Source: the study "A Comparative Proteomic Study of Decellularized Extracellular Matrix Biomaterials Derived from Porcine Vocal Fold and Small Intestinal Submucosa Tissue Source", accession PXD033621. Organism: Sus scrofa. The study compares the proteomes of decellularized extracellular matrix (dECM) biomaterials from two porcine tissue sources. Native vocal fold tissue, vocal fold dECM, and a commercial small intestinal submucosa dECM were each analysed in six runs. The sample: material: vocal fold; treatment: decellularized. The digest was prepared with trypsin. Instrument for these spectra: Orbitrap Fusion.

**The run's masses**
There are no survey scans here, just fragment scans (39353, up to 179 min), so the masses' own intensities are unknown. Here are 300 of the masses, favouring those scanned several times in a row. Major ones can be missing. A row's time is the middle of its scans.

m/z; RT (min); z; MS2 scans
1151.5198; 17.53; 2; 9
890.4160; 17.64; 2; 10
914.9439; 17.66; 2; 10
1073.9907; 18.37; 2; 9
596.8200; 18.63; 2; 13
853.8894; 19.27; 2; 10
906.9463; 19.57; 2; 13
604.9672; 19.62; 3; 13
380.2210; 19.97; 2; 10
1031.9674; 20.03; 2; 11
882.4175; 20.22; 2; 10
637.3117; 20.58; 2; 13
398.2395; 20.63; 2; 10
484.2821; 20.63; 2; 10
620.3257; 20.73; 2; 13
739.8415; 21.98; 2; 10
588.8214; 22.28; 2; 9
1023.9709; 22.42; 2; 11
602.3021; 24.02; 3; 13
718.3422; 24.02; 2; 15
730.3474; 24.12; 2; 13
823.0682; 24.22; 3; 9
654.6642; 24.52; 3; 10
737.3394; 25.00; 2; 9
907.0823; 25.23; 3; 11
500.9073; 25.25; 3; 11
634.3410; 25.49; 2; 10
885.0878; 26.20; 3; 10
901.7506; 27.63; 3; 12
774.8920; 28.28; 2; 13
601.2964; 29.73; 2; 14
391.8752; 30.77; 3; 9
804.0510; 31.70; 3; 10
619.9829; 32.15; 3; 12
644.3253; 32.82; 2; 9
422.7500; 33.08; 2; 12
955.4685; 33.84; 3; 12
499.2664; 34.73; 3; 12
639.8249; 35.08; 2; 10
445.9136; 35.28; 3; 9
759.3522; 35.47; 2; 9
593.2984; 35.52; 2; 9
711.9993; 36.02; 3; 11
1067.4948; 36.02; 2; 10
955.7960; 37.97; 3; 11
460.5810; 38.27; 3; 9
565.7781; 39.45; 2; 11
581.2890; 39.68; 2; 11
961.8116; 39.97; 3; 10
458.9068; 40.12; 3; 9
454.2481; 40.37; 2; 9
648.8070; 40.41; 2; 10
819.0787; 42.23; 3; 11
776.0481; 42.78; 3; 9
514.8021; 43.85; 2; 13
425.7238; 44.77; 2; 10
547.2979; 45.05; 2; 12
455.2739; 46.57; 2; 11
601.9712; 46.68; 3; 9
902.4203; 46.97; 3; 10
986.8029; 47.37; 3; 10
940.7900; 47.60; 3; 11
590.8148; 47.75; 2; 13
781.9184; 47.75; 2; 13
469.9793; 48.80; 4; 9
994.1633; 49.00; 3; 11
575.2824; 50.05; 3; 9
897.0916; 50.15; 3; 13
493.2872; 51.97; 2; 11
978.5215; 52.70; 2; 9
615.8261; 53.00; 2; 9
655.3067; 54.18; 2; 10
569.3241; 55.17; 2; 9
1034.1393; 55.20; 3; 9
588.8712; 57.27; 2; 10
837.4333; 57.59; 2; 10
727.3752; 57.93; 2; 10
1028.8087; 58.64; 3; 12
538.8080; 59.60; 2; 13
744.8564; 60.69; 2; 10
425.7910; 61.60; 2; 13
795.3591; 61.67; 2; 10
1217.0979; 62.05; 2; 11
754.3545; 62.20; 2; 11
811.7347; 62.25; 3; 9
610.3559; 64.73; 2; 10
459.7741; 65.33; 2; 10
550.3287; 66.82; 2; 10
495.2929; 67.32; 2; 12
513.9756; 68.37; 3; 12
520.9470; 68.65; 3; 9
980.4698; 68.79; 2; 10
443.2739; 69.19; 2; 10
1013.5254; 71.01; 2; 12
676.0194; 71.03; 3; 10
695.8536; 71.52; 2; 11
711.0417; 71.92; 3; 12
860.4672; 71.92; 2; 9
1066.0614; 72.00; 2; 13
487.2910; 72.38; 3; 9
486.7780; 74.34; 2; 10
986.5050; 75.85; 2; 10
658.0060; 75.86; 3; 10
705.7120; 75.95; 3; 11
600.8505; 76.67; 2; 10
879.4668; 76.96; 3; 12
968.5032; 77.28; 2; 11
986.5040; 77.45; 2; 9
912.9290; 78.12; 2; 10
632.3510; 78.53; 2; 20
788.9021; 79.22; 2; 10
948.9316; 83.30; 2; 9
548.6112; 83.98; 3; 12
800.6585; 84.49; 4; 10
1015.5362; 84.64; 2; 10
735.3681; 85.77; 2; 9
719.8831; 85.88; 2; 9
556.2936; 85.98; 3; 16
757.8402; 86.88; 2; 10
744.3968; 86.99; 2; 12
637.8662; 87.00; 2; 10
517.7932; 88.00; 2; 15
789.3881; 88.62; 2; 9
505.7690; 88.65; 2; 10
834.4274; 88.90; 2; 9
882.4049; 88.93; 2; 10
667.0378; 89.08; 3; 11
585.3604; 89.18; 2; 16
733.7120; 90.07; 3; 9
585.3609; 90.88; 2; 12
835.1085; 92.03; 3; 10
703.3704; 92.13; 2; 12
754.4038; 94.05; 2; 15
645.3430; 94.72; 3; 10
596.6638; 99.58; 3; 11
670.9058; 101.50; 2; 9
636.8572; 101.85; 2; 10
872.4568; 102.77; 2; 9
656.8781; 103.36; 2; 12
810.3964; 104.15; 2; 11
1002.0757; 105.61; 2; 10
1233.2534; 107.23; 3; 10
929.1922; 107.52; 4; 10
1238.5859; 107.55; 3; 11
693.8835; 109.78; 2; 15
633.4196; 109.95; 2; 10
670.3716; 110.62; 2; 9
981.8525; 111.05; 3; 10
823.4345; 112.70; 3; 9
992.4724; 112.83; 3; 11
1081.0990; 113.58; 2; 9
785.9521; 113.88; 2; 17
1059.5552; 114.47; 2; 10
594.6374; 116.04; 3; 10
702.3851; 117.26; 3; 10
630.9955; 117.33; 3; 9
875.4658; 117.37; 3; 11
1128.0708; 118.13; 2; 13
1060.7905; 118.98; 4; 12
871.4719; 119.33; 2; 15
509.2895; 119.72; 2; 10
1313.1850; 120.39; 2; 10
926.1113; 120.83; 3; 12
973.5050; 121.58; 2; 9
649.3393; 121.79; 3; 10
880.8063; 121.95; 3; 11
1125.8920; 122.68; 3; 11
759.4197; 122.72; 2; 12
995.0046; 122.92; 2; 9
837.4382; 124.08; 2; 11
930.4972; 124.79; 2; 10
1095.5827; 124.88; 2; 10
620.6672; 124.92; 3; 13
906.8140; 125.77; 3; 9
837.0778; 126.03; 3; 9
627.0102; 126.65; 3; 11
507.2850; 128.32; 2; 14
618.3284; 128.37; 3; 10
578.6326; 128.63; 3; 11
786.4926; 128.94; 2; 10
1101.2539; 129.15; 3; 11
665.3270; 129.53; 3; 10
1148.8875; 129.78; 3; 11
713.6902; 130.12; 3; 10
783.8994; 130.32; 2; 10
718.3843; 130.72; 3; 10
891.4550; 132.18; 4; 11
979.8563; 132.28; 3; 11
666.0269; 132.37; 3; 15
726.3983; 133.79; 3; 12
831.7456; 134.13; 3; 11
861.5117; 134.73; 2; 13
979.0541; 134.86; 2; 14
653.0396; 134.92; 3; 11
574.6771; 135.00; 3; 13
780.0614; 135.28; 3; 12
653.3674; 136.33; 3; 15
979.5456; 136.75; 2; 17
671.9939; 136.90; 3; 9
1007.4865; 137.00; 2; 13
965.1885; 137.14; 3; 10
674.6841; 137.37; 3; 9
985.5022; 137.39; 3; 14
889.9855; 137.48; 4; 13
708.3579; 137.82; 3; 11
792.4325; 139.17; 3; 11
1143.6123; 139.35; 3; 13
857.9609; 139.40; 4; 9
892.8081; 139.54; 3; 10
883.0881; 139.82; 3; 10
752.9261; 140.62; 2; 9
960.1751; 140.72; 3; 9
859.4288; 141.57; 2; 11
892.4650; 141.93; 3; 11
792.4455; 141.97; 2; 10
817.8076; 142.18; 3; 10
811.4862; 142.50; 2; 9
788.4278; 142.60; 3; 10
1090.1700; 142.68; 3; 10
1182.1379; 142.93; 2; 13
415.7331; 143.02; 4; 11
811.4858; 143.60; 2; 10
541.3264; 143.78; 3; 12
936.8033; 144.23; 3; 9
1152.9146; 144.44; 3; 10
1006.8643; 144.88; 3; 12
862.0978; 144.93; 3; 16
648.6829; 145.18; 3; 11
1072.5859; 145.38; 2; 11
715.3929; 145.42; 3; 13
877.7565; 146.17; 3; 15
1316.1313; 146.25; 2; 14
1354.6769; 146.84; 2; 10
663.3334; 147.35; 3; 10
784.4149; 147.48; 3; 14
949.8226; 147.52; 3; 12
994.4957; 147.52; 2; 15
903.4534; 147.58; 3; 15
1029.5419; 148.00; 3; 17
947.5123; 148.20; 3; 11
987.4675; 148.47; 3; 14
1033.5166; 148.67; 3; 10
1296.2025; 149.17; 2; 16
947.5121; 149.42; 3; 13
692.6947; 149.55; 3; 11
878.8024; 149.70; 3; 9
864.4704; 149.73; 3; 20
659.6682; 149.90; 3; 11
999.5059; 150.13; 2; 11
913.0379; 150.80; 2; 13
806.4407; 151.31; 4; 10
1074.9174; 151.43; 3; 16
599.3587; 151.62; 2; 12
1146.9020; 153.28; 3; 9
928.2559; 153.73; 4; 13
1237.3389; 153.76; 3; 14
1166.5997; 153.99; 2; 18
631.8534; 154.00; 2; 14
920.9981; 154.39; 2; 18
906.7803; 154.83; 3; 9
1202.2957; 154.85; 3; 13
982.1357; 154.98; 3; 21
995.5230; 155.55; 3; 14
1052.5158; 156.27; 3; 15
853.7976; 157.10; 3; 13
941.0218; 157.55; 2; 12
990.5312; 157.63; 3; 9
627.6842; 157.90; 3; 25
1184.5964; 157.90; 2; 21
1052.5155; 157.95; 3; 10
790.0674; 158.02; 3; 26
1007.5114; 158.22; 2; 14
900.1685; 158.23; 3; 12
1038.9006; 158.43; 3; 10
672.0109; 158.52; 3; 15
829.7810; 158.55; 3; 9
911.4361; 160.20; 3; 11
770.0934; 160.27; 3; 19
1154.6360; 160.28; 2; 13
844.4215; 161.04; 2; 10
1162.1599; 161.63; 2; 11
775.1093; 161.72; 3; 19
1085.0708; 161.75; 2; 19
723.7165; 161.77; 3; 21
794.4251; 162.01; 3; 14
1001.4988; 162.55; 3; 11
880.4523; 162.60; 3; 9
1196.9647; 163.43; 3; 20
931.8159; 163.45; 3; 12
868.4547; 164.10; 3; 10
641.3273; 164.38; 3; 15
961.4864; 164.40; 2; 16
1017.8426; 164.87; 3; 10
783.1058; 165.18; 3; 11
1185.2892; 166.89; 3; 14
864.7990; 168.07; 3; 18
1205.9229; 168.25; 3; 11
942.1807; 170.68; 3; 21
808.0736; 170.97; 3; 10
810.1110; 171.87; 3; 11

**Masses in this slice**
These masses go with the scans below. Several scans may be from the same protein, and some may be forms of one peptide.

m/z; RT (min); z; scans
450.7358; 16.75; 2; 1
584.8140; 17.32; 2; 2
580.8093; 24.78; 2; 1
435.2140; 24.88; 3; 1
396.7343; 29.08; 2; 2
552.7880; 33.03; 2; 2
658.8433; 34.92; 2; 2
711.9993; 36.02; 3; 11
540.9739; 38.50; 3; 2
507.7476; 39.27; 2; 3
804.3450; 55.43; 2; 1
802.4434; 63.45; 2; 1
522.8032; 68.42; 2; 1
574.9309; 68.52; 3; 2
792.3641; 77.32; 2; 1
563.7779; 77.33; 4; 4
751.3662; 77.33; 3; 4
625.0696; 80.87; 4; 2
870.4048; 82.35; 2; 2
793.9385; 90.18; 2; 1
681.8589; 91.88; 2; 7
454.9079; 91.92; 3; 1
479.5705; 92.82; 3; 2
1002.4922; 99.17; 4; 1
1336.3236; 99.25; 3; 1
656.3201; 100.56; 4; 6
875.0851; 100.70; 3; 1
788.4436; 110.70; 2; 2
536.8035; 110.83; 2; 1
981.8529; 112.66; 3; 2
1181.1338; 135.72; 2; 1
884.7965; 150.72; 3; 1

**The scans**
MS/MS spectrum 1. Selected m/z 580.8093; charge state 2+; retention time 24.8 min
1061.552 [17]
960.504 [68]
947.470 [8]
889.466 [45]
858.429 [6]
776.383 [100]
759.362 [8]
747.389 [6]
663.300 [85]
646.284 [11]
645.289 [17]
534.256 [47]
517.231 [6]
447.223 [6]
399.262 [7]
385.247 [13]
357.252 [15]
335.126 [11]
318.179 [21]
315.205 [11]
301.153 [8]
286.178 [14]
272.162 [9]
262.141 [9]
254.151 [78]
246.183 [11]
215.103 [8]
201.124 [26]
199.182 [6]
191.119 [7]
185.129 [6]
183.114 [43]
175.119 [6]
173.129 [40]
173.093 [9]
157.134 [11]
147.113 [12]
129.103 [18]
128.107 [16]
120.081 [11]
Marked peaks: y1 at 147.11, y3 at 318.18, y4 at 447.22, y5 at 534.26, y6 at 663.30, y7 at 776.38, y8 at 889.47, y9 at 960.50, y10 at 1061.55, b2 at 201.12, b3 at 272.16, b4 at 385.25, y1-18 at 129.10, y3-17 at 301.15, y5-17 at 517.23, y6-18 at 645.29, y7-17 at 759.36, b2-18 at 183.11, b3-18 at 254.15, a2 at 173.13, a4 at 357.25, internal-AL-28 at 157.13, internal-TA at 173.09, internal-AL at 185.13, internal-TAL at 286.18, internal-TALI at 399.26
Sequences that fit:
  VTALIESENGK - 0.99
From: Calcium-activated chloride channel regulator 1 (CLCA1, Q9TUB5)

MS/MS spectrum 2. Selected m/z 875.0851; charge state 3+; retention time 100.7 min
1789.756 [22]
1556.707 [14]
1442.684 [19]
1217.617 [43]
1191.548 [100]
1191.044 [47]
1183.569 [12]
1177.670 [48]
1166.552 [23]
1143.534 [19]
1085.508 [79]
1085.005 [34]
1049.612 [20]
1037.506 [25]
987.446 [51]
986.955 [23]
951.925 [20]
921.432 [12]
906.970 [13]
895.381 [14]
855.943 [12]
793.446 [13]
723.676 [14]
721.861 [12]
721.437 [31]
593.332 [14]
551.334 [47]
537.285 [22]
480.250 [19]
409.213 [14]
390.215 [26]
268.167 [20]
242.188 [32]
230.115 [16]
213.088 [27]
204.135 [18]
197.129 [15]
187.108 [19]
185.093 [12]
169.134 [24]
Marked peaks: y2 at 204.14, y3 at 390.22, y4 at 537.29, y6 at 793.45, y8 at 1037.51, y9 at 1166.55, y11 at 1442.68, y14 at 1789.76, y14^2 at 895.38, y15^2 at 951.93, y16^2 at 987.45, y18^2 at 1085.51, y20^2 at 1191.55, b2 at 242.19, b5 at 551.33, b7 at 721.44, y2-17 at 187.11, internal-PV-28 at 169.13, internal-PD-28 at 185.09, internal-PV at 197.13, internal-PD at 213.09, internal-PVA at 268.17, internal-PDPV at 409.21, internal-PDPVA at 480.25, internal-PDPVAL at 593.33
Sequences that fit:
  LKPDPVALC(cm)ADFQ(deam)EDEQKFWGK - 0.95
From: Albumin (ALB, P08835)

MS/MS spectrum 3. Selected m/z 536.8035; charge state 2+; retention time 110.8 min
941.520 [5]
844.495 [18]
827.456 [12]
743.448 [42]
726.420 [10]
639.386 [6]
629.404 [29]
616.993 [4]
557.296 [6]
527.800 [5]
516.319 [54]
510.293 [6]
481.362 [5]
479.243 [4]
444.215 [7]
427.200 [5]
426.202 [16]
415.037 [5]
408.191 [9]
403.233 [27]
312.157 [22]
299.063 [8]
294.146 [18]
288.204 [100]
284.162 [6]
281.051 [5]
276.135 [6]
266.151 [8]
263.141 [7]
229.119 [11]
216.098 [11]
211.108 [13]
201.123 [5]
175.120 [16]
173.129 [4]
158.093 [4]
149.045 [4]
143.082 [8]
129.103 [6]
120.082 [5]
Marked peaks: y1 at 175.12, y2 at 288.20, y3 at 403.23, y4 at 516.32, y5 at 629.40, y6 at 743.45, y7 at 844.50, b2 at 229.12, b4 at 444.22, b5 at 557.30, y1-17 at 158.09, y6-17 at 726.42, b2-18 at 211.11, b3-18 at 312.16, b4-18 at 426.20, a2 at 201.12, p-18^2 at 527.80, internal-TN at 216.10
Sequences that fit:
  (fo)-ISTNILDLR - 0.85
From: Calcium-activated chloride channel regulator 1 (CLCA1, Q9TUB5)

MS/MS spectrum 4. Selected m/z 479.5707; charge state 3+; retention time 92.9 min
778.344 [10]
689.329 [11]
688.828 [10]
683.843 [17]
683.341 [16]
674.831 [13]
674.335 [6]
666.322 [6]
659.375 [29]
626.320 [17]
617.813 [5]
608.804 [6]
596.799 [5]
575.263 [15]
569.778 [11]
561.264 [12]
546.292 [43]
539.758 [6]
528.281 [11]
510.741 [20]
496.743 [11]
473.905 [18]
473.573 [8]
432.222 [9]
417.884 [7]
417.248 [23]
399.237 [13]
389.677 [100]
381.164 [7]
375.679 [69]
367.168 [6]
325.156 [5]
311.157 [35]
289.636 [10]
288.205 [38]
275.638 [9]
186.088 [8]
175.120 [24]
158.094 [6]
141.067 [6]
Marked peaks: y1 at 175.12, y2 at 288.21, y3 at 417.25, y5^2 at 325.16, y6^2 at 375.68, y7^2 at 432.22, b9^2 at 510.74, b10^2 at 575.26, y1-17 at 158.09, y3-18 at 399.24, y6-17^2 at 367.17, p-18^3 at 473.57, p-17^3 at 473.91
Sequences that fit:
  SWSGRITC(cm)AELR - 0.98
From: Serine/threonine-protein phosphatase 2A regulatory subunit B'' subunit beta (A0A480MLD2)

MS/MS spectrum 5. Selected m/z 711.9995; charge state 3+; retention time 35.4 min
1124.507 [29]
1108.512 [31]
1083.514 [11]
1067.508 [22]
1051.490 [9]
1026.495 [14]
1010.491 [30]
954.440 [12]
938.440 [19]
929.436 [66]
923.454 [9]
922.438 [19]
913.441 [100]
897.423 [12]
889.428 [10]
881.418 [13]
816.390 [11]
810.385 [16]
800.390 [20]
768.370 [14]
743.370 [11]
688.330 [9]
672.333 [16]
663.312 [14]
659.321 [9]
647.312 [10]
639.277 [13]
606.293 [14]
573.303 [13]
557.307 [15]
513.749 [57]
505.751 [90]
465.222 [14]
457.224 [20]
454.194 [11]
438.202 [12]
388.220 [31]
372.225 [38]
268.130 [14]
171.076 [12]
Marked peaks: nothing assigned
Sequences that fit: no peptide assigned

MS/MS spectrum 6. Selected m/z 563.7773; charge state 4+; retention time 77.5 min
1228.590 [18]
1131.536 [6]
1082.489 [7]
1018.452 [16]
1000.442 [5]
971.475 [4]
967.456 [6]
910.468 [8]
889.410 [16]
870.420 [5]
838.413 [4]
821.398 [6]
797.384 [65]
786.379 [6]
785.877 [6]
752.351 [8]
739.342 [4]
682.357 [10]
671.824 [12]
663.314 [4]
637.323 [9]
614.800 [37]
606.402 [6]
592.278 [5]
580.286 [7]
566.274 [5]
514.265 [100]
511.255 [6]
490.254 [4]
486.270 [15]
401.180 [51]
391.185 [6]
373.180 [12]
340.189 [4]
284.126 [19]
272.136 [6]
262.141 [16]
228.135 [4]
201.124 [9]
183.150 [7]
Marked peaks: y2 at 262.14, y3 at 391.19, y4 at 490.25, y5 at 637.32, y6 at 752.35, y7 at 889.41, y8 at 1018.45, y9 at 1131.54, y9^2 at 566.27, y10 at 1228.59, y10^2 at 614.80, y11^2 at 671.82, y13^2 at 785.88, y14^2 at 821.40, y15^3 at 580.29, b2 at 272.14, b3 at 401.18, b4 at 514.27, b6 at 682.36, b7 at 797.38, b8 at 910.47, y8-18 at 1000.44, y11-17^2 at 663.31, a4 at 486.27, internal-LN at 228.14, internal-PAD at 284.13, internal-ELP at 340.19, internal-PADLN at 511.26, internal-PLEHD at 592.28, internal-PLEHDF at 739.34, y13^2 iso1 at 786.38
Sequences that fit:
  RDELPADLNPLEHDFVEDK - 0.99
From: Albumin (ALB, P08835)

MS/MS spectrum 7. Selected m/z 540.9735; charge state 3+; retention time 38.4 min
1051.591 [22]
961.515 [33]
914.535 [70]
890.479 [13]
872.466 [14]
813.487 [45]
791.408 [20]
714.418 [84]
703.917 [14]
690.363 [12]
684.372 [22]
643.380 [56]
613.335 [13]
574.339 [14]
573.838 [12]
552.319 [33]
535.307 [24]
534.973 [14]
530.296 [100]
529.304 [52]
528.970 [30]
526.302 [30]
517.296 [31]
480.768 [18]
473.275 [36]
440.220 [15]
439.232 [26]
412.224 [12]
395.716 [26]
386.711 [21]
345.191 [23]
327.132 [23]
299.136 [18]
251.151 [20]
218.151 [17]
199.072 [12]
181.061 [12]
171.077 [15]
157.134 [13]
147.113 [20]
Marked peaks: y1 at 147.11, y2 at 218.15, y5 at 473.28, y6 at 530.30, y7 at 643.38, y8 at 714.42, y9 at 813.49, y10 at 914.54, y11 at 1051.59, y11^2 at 526.30, y11-18^2 at 517.30, y12-18^2 at 573.84, b2-17 at 199.07, b4-17 at 327.13, b5-18 at 439.23, b5-17 at 440.22, b6-18 at 552.32, b7-17 at 690.36, b7-18^2 at 345.19, b8-17 at 791.41, b8-18^2 at 395.72, b9-17 at 890.48, b10-17 at 961.52, b10-18^2 at 480.77, p-18^3 at 534.97, internal-IH at 251.15, p-18^3 iso1 at 535.31, y12-18^2 iso1 at 574.34
Sequences that fit:
  QSGAIIHTVALGPSAAK - 0.99
From: a variant or close relative of Calcium-activated chloride channel regulator 1 (CLCA1, Q9TUB5)

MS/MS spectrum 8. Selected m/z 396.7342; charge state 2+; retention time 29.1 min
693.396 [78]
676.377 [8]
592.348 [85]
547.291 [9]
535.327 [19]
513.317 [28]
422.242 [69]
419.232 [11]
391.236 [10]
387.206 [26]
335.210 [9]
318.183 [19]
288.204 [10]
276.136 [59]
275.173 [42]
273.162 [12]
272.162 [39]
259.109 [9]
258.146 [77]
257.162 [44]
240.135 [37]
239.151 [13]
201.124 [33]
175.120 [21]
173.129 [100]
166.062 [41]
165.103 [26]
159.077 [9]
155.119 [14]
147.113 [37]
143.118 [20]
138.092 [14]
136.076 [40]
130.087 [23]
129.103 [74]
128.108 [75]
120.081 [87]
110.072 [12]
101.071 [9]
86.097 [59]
Marked peaks: y1 at 147.11, y2 at 275.17, y3 at 422.24, y4 at 535.33, y5 at 592.35, y6 at 693.40, b2 at 201.12, b3 at 258.15, y1-18 at 129.10, y1-17 at 130.09, y2-18 at 257.16, y6-17 at 676.38, b3-18 at 240.14, a2 at 173.13, internal-TG at 159.08, internal-TGL at 272.16, internal-FQ at 276.14, internal-GLF at 318.18, internal-TGLF at 419.23, imm L/I at 86.10, imm Q at 101.07, imm F at 120.08
Sequences that fit:
  VTGLFQK - 0.99
From: Calcium-activated chloride channel regulator 1 (CLCA1, Q9TUB5)

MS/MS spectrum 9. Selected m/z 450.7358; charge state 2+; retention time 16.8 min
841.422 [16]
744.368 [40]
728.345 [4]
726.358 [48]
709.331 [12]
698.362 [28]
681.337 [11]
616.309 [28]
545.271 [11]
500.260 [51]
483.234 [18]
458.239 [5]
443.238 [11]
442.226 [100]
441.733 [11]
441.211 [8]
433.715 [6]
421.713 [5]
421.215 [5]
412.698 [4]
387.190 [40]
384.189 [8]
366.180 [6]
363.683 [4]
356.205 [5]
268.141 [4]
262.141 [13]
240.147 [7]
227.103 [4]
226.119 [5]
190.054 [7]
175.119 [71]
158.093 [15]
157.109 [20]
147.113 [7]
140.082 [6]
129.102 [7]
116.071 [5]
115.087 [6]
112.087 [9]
Marked peaks: y1 at 175.12, y4 at 458.24, y5 at 545.27, y6 at 616.31, y7 at 744.37, b3 at 356.21, b4 at 443.24, b5 at 500.26, b7 at 726.36, b7^2 at 363.68, y1-18 at 157.11, y1-17 at 158.09, y3-17 at 384.19, y4-17 at 441.21, b2-17 at 268.14, b5-17 at 483.23, b7-17 at 709.33, a7 at 698.36, p-18^2 at 441.73, p-17^2 at 442.23, internal-PE at 227.10, imm R-17 at 112.09
Sequences that fit:
  RQASGPER - 0.99
From: Alpha-crystallin B chain (CRYAB, Q7M2W6)

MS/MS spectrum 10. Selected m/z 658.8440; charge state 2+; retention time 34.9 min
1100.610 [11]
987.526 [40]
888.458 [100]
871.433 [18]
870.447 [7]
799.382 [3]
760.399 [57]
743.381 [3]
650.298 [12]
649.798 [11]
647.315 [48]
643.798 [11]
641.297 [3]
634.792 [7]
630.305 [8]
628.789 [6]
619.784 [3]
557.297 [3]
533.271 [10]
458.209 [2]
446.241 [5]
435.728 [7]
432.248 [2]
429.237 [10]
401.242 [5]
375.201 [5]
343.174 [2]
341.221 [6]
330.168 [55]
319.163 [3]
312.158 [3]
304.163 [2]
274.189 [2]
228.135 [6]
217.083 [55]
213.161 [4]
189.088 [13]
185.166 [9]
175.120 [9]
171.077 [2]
Marked peaks: y1 at 175.12, y2 at 304.16, y3 at 375.20, y4 at 446.24, y5 at 533.27, y6 at 647.32, y7 at 760.40, y8 at 888.46, y9 at 987.53, y10 at 1100.61, b2 at 217.08, b3 at 330.17, b4 at 429.24, b5 at 557.30, y8-18 at 870.45, y8-17 at 871.43, y8-18^2 at 435.73, b3-18 at 312.16, a2 at 189.09, a4 at 401.24, internal-LV-28 at 185.17, internal-LV at 213.16, internal-VQ at 228.14, internal-LVQ at 341.22
Sequences that fit:
  SELVQINSAAER - 0.99
From: Calcium-activated chloride channel regulator 1 (CLCA1, Q9TUB5)

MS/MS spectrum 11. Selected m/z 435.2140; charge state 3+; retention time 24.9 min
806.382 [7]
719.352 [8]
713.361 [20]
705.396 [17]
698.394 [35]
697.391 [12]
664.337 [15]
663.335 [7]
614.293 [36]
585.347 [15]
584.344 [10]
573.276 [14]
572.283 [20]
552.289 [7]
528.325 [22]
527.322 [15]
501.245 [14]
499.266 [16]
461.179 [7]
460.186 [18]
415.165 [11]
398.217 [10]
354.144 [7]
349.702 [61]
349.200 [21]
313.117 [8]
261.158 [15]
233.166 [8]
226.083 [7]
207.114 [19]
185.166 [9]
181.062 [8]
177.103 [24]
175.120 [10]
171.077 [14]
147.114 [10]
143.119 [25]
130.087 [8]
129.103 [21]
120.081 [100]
Marked peaks: y1 at 147.11, y2 at 261.16, y3 at 398.22, y4 at 499.27, y5 at 614.29, y6 at 713.36, y1-18 at 129.10, y1-17 at 130.09, b2-18 at 226.08, b3-18 at 313.12, b4-18 at 460.19, b5-18 at 573.28, internal-DTH at 354.14, imm F at 120.08
Sequences that fit:
  QDSFLVDTHNK - 0.99
From: a variant or close relative of Calcium-activated chloride channel regulator 1 (CLCA1, Q9TUB5)

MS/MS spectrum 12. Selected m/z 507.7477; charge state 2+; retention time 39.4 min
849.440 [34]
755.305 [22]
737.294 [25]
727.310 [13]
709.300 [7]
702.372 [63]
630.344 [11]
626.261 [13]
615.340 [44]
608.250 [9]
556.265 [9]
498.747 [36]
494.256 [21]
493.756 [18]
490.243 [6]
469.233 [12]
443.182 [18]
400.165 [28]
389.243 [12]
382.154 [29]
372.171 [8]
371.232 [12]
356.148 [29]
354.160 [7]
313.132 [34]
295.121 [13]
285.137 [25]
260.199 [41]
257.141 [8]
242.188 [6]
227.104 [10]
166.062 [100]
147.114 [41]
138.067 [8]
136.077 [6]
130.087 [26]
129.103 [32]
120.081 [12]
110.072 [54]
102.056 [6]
Marked peaks: y1 at 147.11, y2 at 260.20, y3 at 389.24, y5 at 615.34, y6 at 702.37, y7 at 849.44, b1 at 166.06, b2 at 313.13, b3 at 400.17, b5 at 626.26, b6 at 755.31, y1-18 at 129.10, y1-17 at 130.09, y2-18 at 242.19, y3-18 at 371.23, b2-18 at 295.12, b3-18 at 382.15, b5-18 at 608.25, b6-18 at 737.29, a1 at 138.07, a2 at 285.14, a3 at 372.17, a6 at 727.31, p-18^2 at 498.75, internal-PE at 227.10, internal-PEE at 356.15, internal-SPEE at 443.18, internal-PEEL at 469.23, imm E at 102.06, imm H at 110.07, imm F at 120.08
Sequences that fit:
  (fo)-HFSPEELK - 0.90
From: Alpha-crystallin B chain (CRYAB, Q7M2W6)

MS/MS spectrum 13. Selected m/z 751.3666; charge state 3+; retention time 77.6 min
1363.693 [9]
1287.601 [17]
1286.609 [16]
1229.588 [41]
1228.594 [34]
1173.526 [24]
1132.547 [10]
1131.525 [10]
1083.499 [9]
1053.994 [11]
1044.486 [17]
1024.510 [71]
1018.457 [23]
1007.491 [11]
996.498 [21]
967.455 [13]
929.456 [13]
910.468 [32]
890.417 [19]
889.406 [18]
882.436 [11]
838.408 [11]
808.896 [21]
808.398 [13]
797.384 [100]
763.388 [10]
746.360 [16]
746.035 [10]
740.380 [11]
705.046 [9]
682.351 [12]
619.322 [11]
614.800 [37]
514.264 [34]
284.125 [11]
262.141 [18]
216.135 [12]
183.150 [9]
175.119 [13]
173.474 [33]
The same neutral mass as scan 6, at another charge and at about the same time. The peaks in common include scan 6's b7, b8, y2, y7, y8, y9, y10 and y10^2.
Marked peaks: y2 at 262.14, y7 at 889.41, y8 at 1018.46, y9 at 1131.53, y10 at 1228.59, y10^2 at 614.80, b4 at 514.26, b6 at 682.35, b7 at 797.38, b8 at 910.47, b9 at 1024.51, b12 at 1363.69, b14^2 at 808.40, b9-17 at 1007.49, b18-18^2 at 1044.49, internal-PAD at 284.13, b14^2 iso1 at 808.90, y7 iso1 at 890.42, y10 iso1 at 1229.59
Sequences that fit:
  RDELPADLNPLEHDFVEDK - 0.99
From: Albumin (ALB, P08835)

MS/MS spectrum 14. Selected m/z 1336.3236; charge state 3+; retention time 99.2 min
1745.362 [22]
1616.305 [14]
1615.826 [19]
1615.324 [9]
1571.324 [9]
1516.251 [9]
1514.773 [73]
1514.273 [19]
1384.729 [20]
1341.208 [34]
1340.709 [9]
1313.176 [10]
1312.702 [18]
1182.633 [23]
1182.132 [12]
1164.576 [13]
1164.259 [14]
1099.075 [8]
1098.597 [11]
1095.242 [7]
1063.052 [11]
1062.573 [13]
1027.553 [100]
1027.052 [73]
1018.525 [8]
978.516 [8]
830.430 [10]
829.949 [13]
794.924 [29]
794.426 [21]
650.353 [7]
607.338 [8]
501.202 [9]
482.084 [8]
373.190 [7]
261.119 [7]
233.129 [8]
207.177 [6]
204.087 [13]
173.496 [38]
Marked peaks: y10^2 at 607.34, y13^2 at 794.43, y14^2 at 829.95, y17^2 at 978.52, y18^2 at 1027.05, y19^2 at 1062.57, y22^2 at 1182.13, y25^2 at 1340.71, y28^2 at 1514.27, y29^2 at 1571.32, y9-18 at 1098.60, y18-17^2 at 1018.53, b5-18 at 501.20, y13^2 iso1 at 794.92, y18^2 iso1 at 1027.55, y22^2 iso1 at 1182.63
Sequences that fit:
  GPYSNPYSNPYSGPYPAAAPPLSAPNYPTISRPLIC(cm)R - 0.90
From: Fibulin-5 (FBLN5, A0A8D1IY11)

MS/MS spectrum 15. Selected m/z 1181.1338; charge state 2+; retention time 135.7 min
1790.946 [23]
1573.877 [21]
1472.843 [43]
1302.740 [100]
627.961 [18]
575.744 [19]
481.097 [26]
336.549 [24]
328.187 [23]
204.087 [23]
Marked peaks: y12 at 1302.74, y14 at 1472.84, y15 at 1573.88, b3 at 328.19
Sequences that fit:
  LVDMLSETGLPVIEVTSFVSPK - 0.60
From: hydroxymethylglutaryl-CoA lyase (HMGCL, I3LIL5), if the peptide is right

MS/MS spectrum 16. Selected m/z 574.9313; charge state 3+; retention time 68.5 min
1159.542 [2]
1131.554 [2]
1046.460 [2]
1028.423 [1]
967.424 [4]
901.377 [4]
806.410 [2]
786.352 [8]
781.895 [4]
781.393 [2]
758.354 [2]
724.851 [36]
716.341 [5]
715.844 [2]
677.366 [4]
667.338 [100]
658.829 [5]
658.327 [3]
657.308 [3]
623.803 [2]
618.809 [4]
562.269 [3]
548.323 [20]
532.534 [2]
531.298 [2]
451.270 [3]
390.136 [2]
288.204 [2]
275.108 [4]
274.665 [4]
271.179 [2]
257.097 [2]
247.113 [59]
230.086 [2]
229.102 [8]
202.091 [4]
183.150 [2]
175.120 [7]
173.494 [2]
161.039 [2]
Marked peaks: y1 at 175.12, y2 at 288.20, y3 at 451.27, y4 at 548.32, y4^2 at 274.67, y5 at 677.37, y6 at 806.41, y7 at 967.42, y8^2 at 562.27, y9^2 at 618.81, y10^2 at 667.34, y11^2 at 724.85, y12^2 at 781.39, b2 at 275.11, b3 at 390.14, y2-17 at 271.18, y4-17 at 531.30, y10-18^2 at 658.33, y10-17^2 at 658.83, y11-18^2 at 715.84, y11-17^2 at 716.34, b2-18 at 257.10, b8-18 at 1028.42, a2 at 247.11, internal-PIRC(cm)E at 657.31, internal-PIRC(cm)EE at 786.35, y12^2 iso1 at 781.90
Sequences that fit:
  C(cm)IDPIRC(cm)EEPYLR - 0.99
From: Fibulin-5 (FBLN5, A0A8D1IY11)

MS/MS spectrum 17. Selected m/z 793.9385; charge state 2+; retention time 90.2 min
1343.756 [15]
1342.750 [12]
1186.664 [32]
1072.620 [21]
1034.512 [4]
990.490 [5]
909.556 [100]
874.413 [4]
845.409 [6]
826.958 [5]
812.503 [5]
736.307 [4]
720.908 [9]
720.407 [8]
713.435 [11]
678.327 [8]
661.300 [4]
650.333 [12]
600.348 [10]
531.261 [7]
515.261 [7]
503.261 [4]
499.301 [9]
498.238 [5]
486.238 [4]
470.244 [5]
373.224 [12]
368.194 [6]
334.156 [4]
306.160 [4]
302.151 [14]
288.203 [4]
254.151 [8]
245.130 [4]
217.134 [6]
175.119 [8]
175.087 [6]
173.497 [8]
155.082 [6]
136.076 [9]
Marked peaks: y1 at 175.12, y2 at 288.20, y4 at 499.30, y5 at 600.35, y6 at 713.44, y7 at 812.50, y8 at 909.56, y9 at 1072.62, y10 at 1186.66, y12 at 1342.75, y13^2 at 720.41, b2 at 245.13, b3 at 302.15, b5 at 515.26, b6 at 678.33, b5-17 at 498.24, b6-17 at 661.30, a2 at 217.13, a6 at 650.33, internal-PG at 155.08, internal-PGV at 254.15, internal-PGVN at 368.19, internal-PGVNY at 531.26, imm Y at 136.08, y13^2 iso1 at 720.91, y12 iso1 at 1343.76
Sequences that fit:
  FPGVNYPVLTPNLR - 0.99
From: hydroxymethylglutaryl-CoA lyase (HMGCL, I3LIL5)

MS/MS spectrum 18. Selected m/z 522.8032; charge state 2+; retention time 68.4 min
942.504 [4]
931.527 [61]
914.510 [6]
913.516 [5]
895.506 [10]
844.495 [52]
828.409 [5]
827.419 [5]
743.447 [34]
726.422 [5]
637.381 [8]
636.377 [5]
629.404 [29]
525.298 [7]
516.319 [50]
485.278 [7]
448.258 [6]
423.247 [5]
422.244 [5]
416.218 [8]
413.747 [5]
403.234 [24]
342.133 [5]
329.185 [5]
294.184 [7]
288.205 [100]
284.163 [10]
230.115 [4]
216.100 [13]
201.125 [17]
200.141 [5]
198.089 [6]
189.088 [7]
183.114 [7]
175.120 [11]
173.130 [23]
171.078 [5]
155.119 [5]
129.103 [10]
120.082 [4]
Against scan 3, the neutral mass is about 28.00 Da lighter. Recurring here: scan 3's y1, y2, y3, y4, y5, y6 and y7. Moved by the same mass: that scan's b2 to 201.13, b4 to 416.22.
Marked peaks: y1 at 175.12, y2 at 288.21, y3 at 403.23, y4 at 516.32, y5 at 629.40, y6 at 743.45, y7 at 844.50, y8 at 931.53, b2 at 201.13, b4 at 416.22, y6-17 at 726.42, y7-18^2 at 413.75, y8-18 at 913.52, y8-17 at 914.51, b2-18 at 183.11, b3-18 at 284.16, a2 at 173.13, internal-ST-18 at 171.08, internal-ST at 189.09, internal-TN-18 at 198.09, internal-TN at 216.10, internal-TNI at 329.19
Sequences that fit:
  ISTNILDLR - 0.90
From: Calcium-activated chloride channel regulator 1 (CLCA1, Q9TUB5)

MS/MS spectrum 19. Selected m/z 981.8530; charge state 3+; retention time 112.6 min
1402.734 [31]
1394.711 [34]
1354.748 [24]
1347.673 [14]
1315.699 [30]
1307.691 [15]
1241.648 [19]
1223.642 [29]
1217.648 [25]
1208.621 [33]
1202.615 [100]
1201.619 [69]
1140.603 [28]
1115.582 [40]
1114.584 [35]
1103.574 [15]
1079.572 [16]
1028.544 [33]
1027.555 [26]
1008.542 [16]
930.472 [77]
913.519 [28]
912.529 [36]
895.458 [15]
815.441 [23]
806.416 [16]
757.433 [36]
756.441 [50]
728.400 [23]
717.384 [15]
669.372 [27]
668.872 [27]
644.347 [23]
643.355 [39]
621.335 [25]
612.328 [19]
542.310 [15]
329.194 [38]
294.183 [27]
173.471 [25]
Marked peaks: y3 at 329.19, y5 at 542.31, y6 at 643.36, y7 at 756.44, y9 at 912.53, y10 at 1027.56, y11 at 1114.58, y12 at 1201.62, b7 at 815.44, b8 at 930.47, b10 at 1140.60, b11 at 1241.65, b11^2 at 621.34, b12 at 1354.75, b13^2 at 728.40, b11-18 at 1223.64, b11-18^2 at 612.33, b12-18^2 at 668.87, b12-17^2 at 669.37, b15-18^2 at 806.42, y11 iso1 at 1115.58, y12 iso1 at 1202.62
Sequences that fit:
  YRIPADVDPLTITSSLSSDGVLTVNGPR - 0.99
From: Alpha-crystallin B chain (CRYAB, Q7M2W6)

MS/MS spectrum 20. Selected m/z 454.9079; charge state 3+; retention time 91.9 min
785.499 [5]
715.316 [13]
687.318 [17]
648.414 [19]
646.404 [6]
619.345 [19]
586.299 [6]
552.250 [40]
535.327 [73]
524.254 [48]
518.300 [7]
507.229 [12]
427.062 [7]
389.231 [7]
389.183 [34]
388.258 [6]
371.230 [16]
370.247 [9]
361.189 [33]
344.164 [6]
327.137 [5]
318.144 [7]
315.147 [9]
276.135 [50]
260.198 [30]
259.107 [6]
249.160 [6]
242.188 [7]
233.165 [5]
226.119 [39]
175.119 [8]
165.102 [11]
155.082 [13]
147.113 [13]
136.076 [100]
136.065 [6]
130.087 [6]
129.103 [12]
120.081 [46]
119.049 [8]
Marked peaks: y1 at 147.11, y2 at 260.20, y3 at 388.26, y4 at 535.33, y5 at 648.41, b3 at 318.14, b4 at 389.18, b5 at 552.25, b6 at 715.32, y1-18 at 129.10, y1-17 at 130.09, y2-18 at 242.19, y3-18 at 370.25, y3-17 at 371.23, y4-17 at 518.30, a4 at 361.19, a5 at 524.25, a6 at 687.32, internal-PG at 155.08, internal-PGA at 226.12, internal-FQ at 276.14, internal-YY at 327.14, imm F at 120.08, imm Y at 136.08
Sequences that fit:
  YPGAYYIFQIK - 0.99
From: Fibulin-5 (FBLN5, A0A8D1IY11)

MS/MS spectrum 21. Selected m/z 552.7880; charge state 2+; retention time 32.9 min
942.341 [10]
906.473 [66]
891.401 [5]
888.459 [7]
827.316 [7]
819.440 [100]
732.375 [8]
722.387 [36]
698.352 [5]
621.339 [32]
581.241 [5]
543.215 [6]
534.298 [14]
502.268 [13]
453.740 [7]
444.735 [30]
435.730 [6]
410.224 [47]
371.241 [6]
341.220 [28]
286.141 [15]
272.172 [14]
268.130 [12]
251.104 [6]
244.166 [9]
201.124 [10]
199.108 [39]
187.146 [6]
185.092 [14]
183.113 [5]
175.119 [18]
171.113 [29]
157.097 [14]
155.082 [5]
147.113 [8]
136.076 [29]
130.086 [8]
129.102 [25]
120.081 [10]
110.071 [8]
Marked peaks: y1 at 175.12, y2 at 272.17, y3 at 371.24, y5 at 621.34, y6 at 722.39, y7 at 819.44, y7^2 at 410.22, y8 at 906.47, y8^2 at 453.74, y9^2 at 502.27, b2 at 199.11, b3 at 286.14, y8-18 at 888.46, y8-18^2 at 444.74, b3-18 at 268.13, a2 at 171.11, internal-PS-28 at 157.10, internal-PS at 185.09, internal-SY at 251.10, imm Y at 136.08
Sequences that fit:
  TPSPTSYVPR - 0.99
From: glucuronosyltransferase (UGT1A6, A0A8D2A0Q9)

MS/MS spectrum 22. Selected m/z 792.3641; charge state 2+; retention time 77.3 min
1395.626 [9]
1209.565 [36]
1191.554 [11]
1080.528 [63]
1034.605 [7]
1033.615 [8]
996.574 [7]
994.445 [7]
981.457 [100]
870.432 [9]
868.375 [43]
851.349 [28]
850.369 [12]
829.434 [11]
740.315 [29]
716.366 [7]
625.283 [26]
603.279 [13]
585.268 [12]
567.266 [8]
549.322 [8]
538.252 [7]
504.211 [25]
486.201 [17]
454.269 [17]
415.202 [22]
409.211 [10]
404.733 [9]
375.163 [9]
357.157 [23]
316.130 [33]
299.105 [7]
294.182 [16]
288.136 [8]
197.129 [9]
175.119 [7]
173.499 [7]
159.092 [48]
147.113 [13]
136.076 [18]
Marked peaks: y1 at 147.11, y2 at 294.18, y3 at 409.21, y4 at 538.25, y5 at 625.28, y6 at 740.32, y7 at 868.38, y8 at 981.46, y9 at 1080.53, y10 at 1209.57, b3 at 375.16, b4 at 504.21, b5 at 603.28, b6 at 716.37, y7-18 at 850.37, y7-17 at 851.35, y10-18 at 1191.55, b3-18 at 357.16, b4-18 at 486.20, b5-18 at 585.27, internal-TW at 288.14, internal-WE at 316.13, internal-WEV at 415.20, imm W at 159.09
Sequences that fit:
  STWEVIQDSEDFK - 0.99
From: Calcium-activated chloride channel regulator 1 (CLCA1, Q9TUB5)

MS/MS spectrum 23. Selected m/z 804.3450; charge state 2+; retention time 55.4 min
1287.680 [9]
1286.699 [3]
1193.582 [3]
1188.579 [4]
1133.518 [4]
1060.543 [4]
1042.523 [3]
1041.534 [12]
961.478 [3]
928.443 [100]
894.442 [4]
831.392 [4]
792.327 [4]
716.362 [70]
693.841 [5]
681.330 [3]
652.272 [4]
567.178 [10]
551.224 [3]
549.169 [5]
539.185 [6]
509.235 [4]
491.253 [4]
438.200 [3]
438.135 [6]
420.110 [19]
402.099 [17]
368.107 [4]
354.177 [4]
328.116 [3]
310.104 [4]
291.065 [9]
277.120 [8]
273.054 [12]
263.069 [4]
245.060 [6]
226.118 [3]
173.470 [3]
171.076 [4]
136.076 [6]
Marked peaks: y4 at 491.25, y6 at 716.36, y7 at 831.39, y8 at 928.44, y9 at 1041.53, y10 at 1188.58, b2 at 291.07, b3 at 420.11, b4 at 567.18, b2-18 at 273.05, b3-18 at 402.10, b4-18 at 549.17, a2 at 263.07, a4 at 539.19, internal-PQ at 226.12, internal-EF at 277.12, internal-PQQ at 354.18, internal-C(cm)EF at 438.14, internal-PDPQ at 438.20, internal-C(cm)EFI at 551.22
Sequences that fit:
  EC(cm)EFIPDPQQSEK - 0.99
From: Calcium-activated chloride channel regulator 1 (CLCA1, Q9TUB5)

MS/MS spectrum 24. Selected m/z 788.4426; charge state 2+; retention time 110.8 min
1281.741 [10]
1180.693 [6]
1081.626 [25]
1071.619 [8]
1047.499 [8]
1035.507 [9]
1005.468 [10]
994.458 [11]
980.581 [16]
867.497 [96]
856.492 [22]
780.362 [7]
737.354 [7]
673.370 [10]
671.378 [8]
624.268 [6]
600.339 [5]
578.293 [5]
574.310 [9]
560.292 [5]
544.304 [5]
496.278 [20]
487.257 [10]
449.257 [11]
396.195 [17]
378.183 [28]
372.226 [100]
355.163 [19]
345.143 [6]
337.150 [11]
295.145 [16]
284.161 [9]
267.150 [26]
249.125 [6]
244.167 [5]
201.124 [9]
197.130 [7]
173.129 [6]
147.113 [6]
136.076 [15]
Marked peaks: y1 at 147.11, y4 at 372.23, y5 at 487.26, y6 at 600.34, y7 at 671.38, y9 at 867.50, y10 at 980.58, y11 at 1081.63, y12 at 1180.69, y13 at 1281.74, b2 at 295.15, b3 at 396.20, y2-17 at 201.12, b3-18 at 378.18, b5-18 at 578.29, b10-18 at 1071.62, a2 at 267.15, internal-PV at 197.13, internal-FT at 249.13, internal-PVALD at 496.28
Sequences that fit:
  FFTVTLPVALDPGAK - 0.99
From: Dolichyl-diphosphooligosaccharide--protein glycosyltransferase subunit 1 (RPN1, Q9GMB0)

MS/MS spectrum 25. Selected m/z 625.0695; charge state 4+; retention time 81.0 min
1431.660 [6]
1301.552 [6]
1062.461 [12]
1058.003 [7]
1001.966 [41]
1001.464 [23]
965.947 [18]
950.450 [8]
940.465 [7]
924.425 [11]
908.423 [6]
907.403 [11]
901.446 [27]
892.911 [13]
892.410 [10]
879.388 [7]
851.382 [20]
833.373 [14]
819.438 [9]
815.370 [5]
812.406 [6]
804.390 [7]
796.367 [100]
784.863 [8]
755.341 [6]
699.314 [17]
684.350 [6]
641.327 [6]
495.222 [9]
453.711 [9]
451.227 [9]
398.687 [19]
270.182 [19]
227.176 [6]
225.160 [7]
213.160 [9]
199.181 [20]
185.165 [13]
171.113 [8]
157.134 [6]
Marked peaks: y5 at 641.33, y6 at 804.39, y7 at 901.45, y7^2 at 451.23, y8 at 1062.46, y11 at 1431.66, y12^2 at 784.86, y14^2 at 892.41, y15^2 at 965.95, y16^2 at 1001.46, b2 at 171.11, b3 at 270.18, y10-17 at 1301.55, internal-EEHV at 495.22, internal-PYEEHV at 755.34, y14^2 iso1 at 892.91, y16^2 iso1 at 1001.97
Sequences that fit:
  GLVLIAFSQHLQQC(cm)PYEEHVK - 0.99
From: Albumin (ALB, P08835)

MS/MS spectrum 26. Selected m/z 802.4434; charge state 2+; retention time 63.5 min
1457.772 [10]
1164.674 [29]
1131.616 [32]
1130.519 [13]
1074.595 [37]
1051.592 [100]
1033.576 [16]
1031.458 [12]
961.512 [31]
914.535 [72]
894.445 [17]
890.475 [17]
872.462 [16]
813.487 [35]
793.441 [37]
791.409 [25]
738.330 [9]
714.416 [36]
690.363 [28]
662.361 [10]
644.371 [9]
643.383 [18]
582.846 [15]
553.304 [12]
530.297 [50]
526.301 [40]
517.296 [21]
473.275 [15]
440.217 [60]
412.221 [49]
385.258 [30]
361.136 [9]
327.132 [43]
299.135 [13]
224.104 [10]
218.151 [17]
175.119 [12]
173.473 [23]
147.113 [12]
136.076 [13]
Compared with scan 7, the neutral mass is about 17.03 Da lighter. The peaks in common include that scan's y5, y6, y7, y8, y9, y10, y11 and y11^2.
Marked peaks: y1 at 147.11, y2 at 218.15, y5 at 473.28, y6 at 530.30, y7 at 643.38, y8 at 714.42, y9 at 813.49, y10 at 914.54, y11 at 1051.59, y11^2 at 526.30, y12 at 1164.67, y12^2 at 582.85, b4 at 327.13, b5 at 440.22, b6 at 553.30, b7 at 690.36, b8 at 791.41, b9 at 890.48, b10 at 961.51, b11 at 1074.60, b12 at 1131.62, b16 at 1457.77, y11-18 at 1033.58, y11-18^2 at 517.30, b9-18 at 872.46, a4 at 299.14, a5 at 412.22, a7 at 662.36, p-18^2 at 793.44
Sequences that fit:
  (pyro)-QSGAIIHTVALGPSAAK - 0.99
From: a variant or close relative of Calcium-activated chloride channel regulator 1 (CLCA1, Q9TUB5)

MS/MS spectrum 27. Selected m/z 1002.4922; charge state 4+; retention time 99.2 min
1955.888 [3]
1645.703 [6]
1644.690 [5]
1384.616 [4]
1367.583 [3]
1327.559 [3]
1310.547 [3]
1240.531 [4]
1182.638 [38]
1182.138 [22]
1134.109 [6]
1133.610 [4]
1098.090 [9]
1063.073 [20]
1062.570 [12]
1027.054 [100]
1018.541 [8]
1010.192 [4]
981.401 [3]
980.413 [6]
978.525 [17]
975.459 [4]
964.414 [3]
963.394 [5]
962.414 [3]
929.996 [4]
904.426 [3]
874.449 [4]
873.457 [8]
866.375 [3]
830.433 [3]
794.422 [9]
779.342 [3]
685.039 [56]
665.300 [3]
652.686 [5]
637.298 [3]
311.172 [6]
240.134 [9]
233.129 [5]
The same neutral mass as scan 14, in a different charge state and at about the same time. Recurring here: scan 14's y13^2, y17^2, y18^2, y19^2 and y22^2.
Marked peaks: y13^2 at 794.42, y15^2 at 873.46, y16^2 at 930.00, y17^2 at 978.53, y17^3 at 652.69, y18^2 at 1027.05, y18^3 at 685.04, y19^2 at 1062.57, y20^2 at 1098.09, y21^2 at 1133.61, y22^2 at 1182.14, b7 at 779.34, b8 at 866.38, b9 at 980.41, b11 at 1240.53, b12 at 1327.56, b15 at 1644.69, y18-17^2 at 1018.54, b9-17 at 963.39, b12-17 at 1310.55, internal-PAA at 240.13, internal-PAAA at 311.17, internal-PYSGPY at 665.30, y19^2 iso1 at 1063.07, y21^2 iso1 at 1134.11, y22^2 iso1 at 1182.64, b15 iso1 at 1645.70
Sequences that fit:
  GPYSNPYSNPYSGPYPAAAPPLSAPNYPTISRPLIC(cm)R - 0.90
From: Fibulin-5 (FBLN5, A0A8D1IY11)

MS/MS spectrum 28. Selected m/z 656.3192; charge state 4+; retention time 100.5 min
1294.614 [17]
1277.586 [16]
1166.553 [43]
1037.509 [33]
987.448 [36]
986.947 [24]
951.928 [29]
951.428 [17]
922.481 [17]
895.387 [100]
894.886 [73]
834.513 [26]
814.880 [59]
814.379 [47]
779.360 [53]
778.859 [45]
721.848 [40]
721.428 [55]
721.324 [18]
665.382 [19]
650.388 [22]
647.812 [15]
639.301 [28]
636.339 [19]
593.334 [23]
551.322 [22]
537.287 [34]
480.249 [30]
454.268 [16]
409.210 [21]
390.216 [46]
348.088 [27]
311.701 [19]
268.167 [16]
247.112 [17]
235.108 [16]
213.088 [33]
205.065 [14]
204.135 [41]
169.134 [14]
Relative to scan 2, the neutral mass is about 0.99 Da lighter. Recurring here: scan 2's b5, b7, y2, y3, y4, y8 and y9. Moved by the same mass, divided by the ion's charge: scan 2's y14^2 to 894.89, y15^2 to 951.43, y16^2 to 986.95.
Marked peaks: y2 at 204.14, y3 at 390.22, y4 at 537.29, y5 at 665.38, y7 at 922.48, y8 at 1037.51, y9 at 1166.55, y10 at 1294.61, y10^2 at 647.81, y12^2 at 778.86, y13^2 at 814.38, y14^2 at 894.89, y15^2 at 951.43, y16^2 at 986.95, b4 at 454.27, b5 at 551.32, b6 at 650.39, b7 at 721.43, b8 at 834.51, y10-17 at 1277.59, y10-17^2 at 639.30, internal-PD at 213.09, internal-PVA at 268.17, internal-C(cm)AD at 348.09, internal-PDPV at 409.21, internal-PDPVA at 480.25, internal-PDPVAL at 593.33, y12^2 iso1 at 779.36, y13^2 iso1 at 814.88, y14^2 iso1 at 895.39, y15^2 iso1 at 951.93, y16^2 iso1 at 987.45
Sequences that fit:
  LKPDPVALC(cm)ADFQEDEQKFWGK - 0.99
From: Albumin (ALB, P08835)

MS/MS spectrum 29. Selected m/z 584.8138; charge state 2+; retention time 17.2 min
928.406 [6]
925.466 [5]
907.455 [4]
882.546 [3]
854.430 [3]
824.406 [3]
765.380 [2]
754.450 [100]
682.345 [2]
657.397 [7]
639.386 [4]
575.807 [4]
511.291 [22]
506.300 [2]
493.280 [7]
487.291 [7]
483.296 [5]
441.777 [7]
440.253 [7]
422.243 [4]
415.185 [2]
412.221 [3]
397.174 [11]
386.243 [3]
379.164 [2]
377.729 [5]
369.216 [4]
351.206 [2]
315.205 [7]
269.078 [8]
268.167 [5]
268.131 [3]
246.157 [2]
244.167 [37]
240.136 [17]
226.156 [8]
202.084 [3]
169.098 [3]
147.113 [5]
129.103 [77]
Marked peaks: y1 at 147.11, y2 at 244.17, y3 at 315.21, y4 at 386.24, y5 at 487.29, y7 at 657.40, y8 at 754.45, y8^2 at 377.73, y9 at 882.55, y9^2 at 441.78, y10^2 at 506.30, b3 at 415.19, b6 at 682.35, b8 at 854.43, b9 at 925.47, y1-18 at 129.10, y2-18 at 226.16, y4-17 at 369.22, y7-18 at 639.39, b2-18 at 269.08, b3-18 at 397.17, b7-18 at 765.38, b9-18 at 907.46, p-18^2 at 575.81, internal-PA at 169.10, internal-AAP at 240.14, internal-PAV at 268.17, internal-PAVTA at 440.25, internal-PAVTAA at 511.29
Sequences that fit:
  (fo)-EEKPAVTAAPK - 0.80
From: Alpha-crystallin B chain (CRYAB, Q7M2W6), if the peptide is right

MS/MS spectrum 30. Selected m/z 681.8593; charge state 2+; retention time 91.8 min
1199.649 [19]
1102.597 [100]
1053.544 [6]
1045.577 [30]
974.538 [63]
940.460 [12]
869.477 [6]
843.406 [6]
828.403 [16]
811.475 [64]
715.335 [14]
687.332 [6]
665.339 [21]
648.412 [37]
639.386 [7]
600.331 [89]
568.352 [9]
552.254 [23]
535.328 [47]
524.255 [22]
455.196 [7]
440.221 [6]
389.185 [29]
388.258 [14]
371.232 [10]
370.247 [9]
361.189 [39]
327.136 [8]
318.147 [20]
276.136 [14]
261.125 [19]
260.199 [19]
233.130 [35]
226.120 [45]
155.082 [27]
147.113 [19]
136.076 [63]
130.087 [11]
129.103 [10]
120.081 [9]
The same neutral mass as scan 20, at another charge and at about the same time. Shared peaks include that scan's b3, b4, b5, y1, y2, y3, y4 and y5.
Marked peaks: y1 at 147.11, y2 at 260.20, y3 at 388.26, y4 at 535.33, y5 at 648.41, y6 at 811.48, y7 at 974.54, y8 at 1045.58, y9 at 1102.60, y10 at 1199.65, y10^2 at 600.33, b2 at 261.13, b3 at 318.15, b4 at 389.19, b5 at 552.25, b7 at 828.40, y1-18 at 129.10, y1-17 at 130.09, y3-18 at 370.25, y3-17 at 371.23, a2 at 233.13, a4 at 361.19, a5 at 524.26, internal-PG at 155.08, internal-PGA at 226.12, internal-FQ at 276.14, internal-YY at 327.14, internal-YYI at 440.22, internal-GAYY at 455.20, internal-PGAYYI at 665.34, imm F at 120.08, imm Y at 136.08
Sequences that fit:
  YPGAYYIFQIK - 0.99
From: Fibulin-5 (FBLN5, A0A8D1IY11)

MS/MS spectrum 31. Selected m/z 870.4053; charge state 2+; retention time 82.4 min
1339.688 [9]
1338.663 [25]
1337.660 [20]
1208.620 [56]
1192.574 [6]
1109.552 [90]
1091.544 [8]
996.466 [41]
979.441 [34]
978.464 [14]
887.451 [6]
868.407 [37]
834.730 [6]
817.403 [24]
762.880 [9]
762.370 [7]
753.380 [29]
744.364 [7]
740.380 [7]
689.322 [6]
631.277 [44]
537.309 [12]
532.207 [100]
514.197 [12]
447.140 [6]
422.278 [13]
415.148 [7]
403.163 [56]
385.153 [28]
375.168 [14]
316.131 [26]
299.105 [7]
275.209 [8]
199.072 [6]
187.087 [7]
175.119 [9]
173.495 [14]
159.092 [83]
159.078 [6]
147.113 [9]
Marked peaks: y1 at 147.11, y2 at 275.21, y3 at 422.28, y4 at 537.31, y6 at 753.38, y7 at 868.41, y8 at 996.47, y9 at 1109.55, y10 at 1208.62, y11 at 1337.66, y12^2 at 762.37, b3 at 403.16, b4 at 532.21, b5 at 631.28, b6 at 744.36, y8-18 at 978.46, y8-17 at 979.44, y9-18 at 1091.54, b2-18 at 199.07, b3-18 at 385.15, b4-18 at 514.20, a3 at 375.17, internal-WE at 316.13, internal-DSED at 447.14, imm W at 159.09, y11 iso1 at 1338.66
Sequences that fit:
  (fo)-STWEVIQDSEDFKK - 0.85
From: Calcium-activated chloride channel regulator 1 (CLCA1, Q9TUB5)

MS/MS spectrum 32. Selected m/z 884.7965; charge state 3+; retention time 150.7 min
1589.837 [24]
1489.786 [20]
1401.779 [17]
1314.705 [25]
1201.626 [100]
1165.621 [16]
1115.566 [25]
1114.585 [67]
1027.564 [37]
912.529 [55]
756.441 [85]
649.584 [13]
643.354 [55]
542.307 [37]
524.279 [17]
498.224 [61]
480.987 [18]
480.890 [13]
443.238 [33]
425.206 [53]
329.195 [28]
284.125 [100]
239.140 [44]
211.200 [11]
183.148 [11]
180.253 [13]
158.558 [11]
Compared with scan 19, the neutral mass is about 291.17 Da lighter. The peaks in common include scan 19's y3, y5, y6, y7, y9, y10, y11 and y12. Shifted by that mass: scan 19's b7 to 524.28 (b5 here).
Marked peaks: y3 at 329.20, y4 at 443.24, y5 at 542.31, y6 at 643.35, y7 at 756.44, y9 at 912.53, y10 at 1027.56, y11 at 1114.59, y12 at 1201.63, y13 at 1314.71, y16 at 1589.84, b2 at 239.14, b4 at 425.21, b5 at 524.28, internal-PAD at 284.13, internal-PADVD at 498.22
Sequences that fit:
  (fo)-IPADVDPLTITSSLSSDGVLTVNGPR - 0.85
From: Alpha-crystallin B chain (CRYAB, Q7M2W6)

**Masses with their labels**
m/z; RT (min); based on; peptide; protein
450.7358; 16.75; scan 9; RQASGPER; CRYAB
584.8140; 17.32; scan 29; (fo)-EEKPAVTAAPK (uncertain); CRYAB, if the peptide is right
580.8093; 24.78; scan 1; VTALIESENGK; CLCA1
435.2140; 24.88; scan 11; QDSFLVDTHNK; a variant or close relative of CLCA1
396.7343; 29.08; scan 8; VTGLFQK; CLCA1
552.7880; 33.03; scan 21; TPSPTSYVPR; UGT1A6
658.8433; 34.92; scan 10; SELVQINSAAER; CLCA1
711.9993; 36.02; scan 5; unassigned; -
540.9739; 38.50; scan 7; QSGAIIHTVALGPSAAK; a variant or close relative of CLCA1
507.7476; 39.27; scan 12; (fo)-HFSPEELK; CRYAB
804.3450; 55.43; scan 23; EC(cm)EFIPDPQQSEK; CLCA1
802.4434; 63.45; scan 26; (pyro)-QSGAIIHTVALGPSAAK; a variant or close relative of CLCA1
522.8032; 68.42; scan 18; ISTNILDLR; CLCA1
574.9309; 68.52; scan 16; C(cm)IDPIRC(cm)EEPYLR; FBLN5
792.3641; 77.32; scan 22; STWEVIQDSEDFK; CLCA1
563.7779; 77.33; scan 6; RDELPADLNPLEHDFVEDK; ALB
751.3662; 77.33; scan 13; RDELPADLNPLEHDFVEDK; ALB
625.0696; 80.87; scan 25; GLVLIAFSQHLQQC(cm)PYEEHVK; ALB
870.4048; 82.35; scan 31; (fo)-STWEVIQDSEDFKK; CLCA1
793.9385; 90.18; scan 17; FPGVNYPVLTPNLR; HMGCL
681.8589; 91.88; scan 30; YPGAYYIFQIK; FBLN5
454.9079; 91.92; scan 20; YPGAYYIFQIK; FBLN5
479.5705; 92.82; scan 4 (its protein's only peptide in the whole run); SWSGRITC(cm)AELR; Serine/threonine-protein phosphatase 2A regulatory subunit B'' subunit beta (A0A480MLD2) (rests on one peptide)
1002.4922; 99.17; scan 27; GPYSNPYSNPYSGPYPAAAPPLSAPNYPTISRPLIC(cm)R; FBLN5
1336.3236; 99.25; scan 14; GPYSNPYSNPYSGPYPAAAPPLSAPNYPTISRPLIC(cm)R; FBLN5
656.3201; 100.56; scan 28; LKPDPVALC(cm)ADFQEDEQKFWGK; ALB
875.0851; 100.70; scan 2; LKPDPVALC(cm)ADFQ(deam)EDEQKFWGK; ALB
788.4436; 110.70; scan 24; FFTVTLPVALDPGAK; RPN1
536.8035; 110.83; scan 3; (fo)-ISTNILDLR; CLCA1
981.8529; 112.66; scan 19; YRIPADVDPLTITSSLSSDGVLTVNGPR; CRYAB
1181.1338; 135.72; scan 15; LVDMLSETGLPVIEVTSFVSPK (uncertain); HMGCL, if the peptide is right
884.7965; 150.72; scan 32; (fo)-IPADVDPLTITSSLSSDGVLTVNGPR; CRYAB

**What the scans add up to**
- Scans 1, 3, 7, 8, 10, 11, 18, 22, 23, 26 and 31: 9 peptides of Calcium-activated chloride channel regulator 1 (CLCA1, Q9TUB5) or of its close relatives.
- Scans 2, 6, 13, 25 and 28: 3 peptides of Albumin (ALB, P08835). These scans cover residues 45-65, 139-160 and 318-336 of its 607 residues.
- Scans 9, 12, 19 and 32: 4 peptides of Alpha-crystallin B chain (CRYAB, Q7M2W6). These scans cover residues 83-90 and 122-157 of its 175 residues. Scan 29 may belong here too.
- Scans 14, 16, 20, 27 and 30: 3 peptides of Fibulin-5 (FBLN5, A0A8D1IY11). These scans cover residues 93-129, 329-341 and 389-399 of its 463 residues.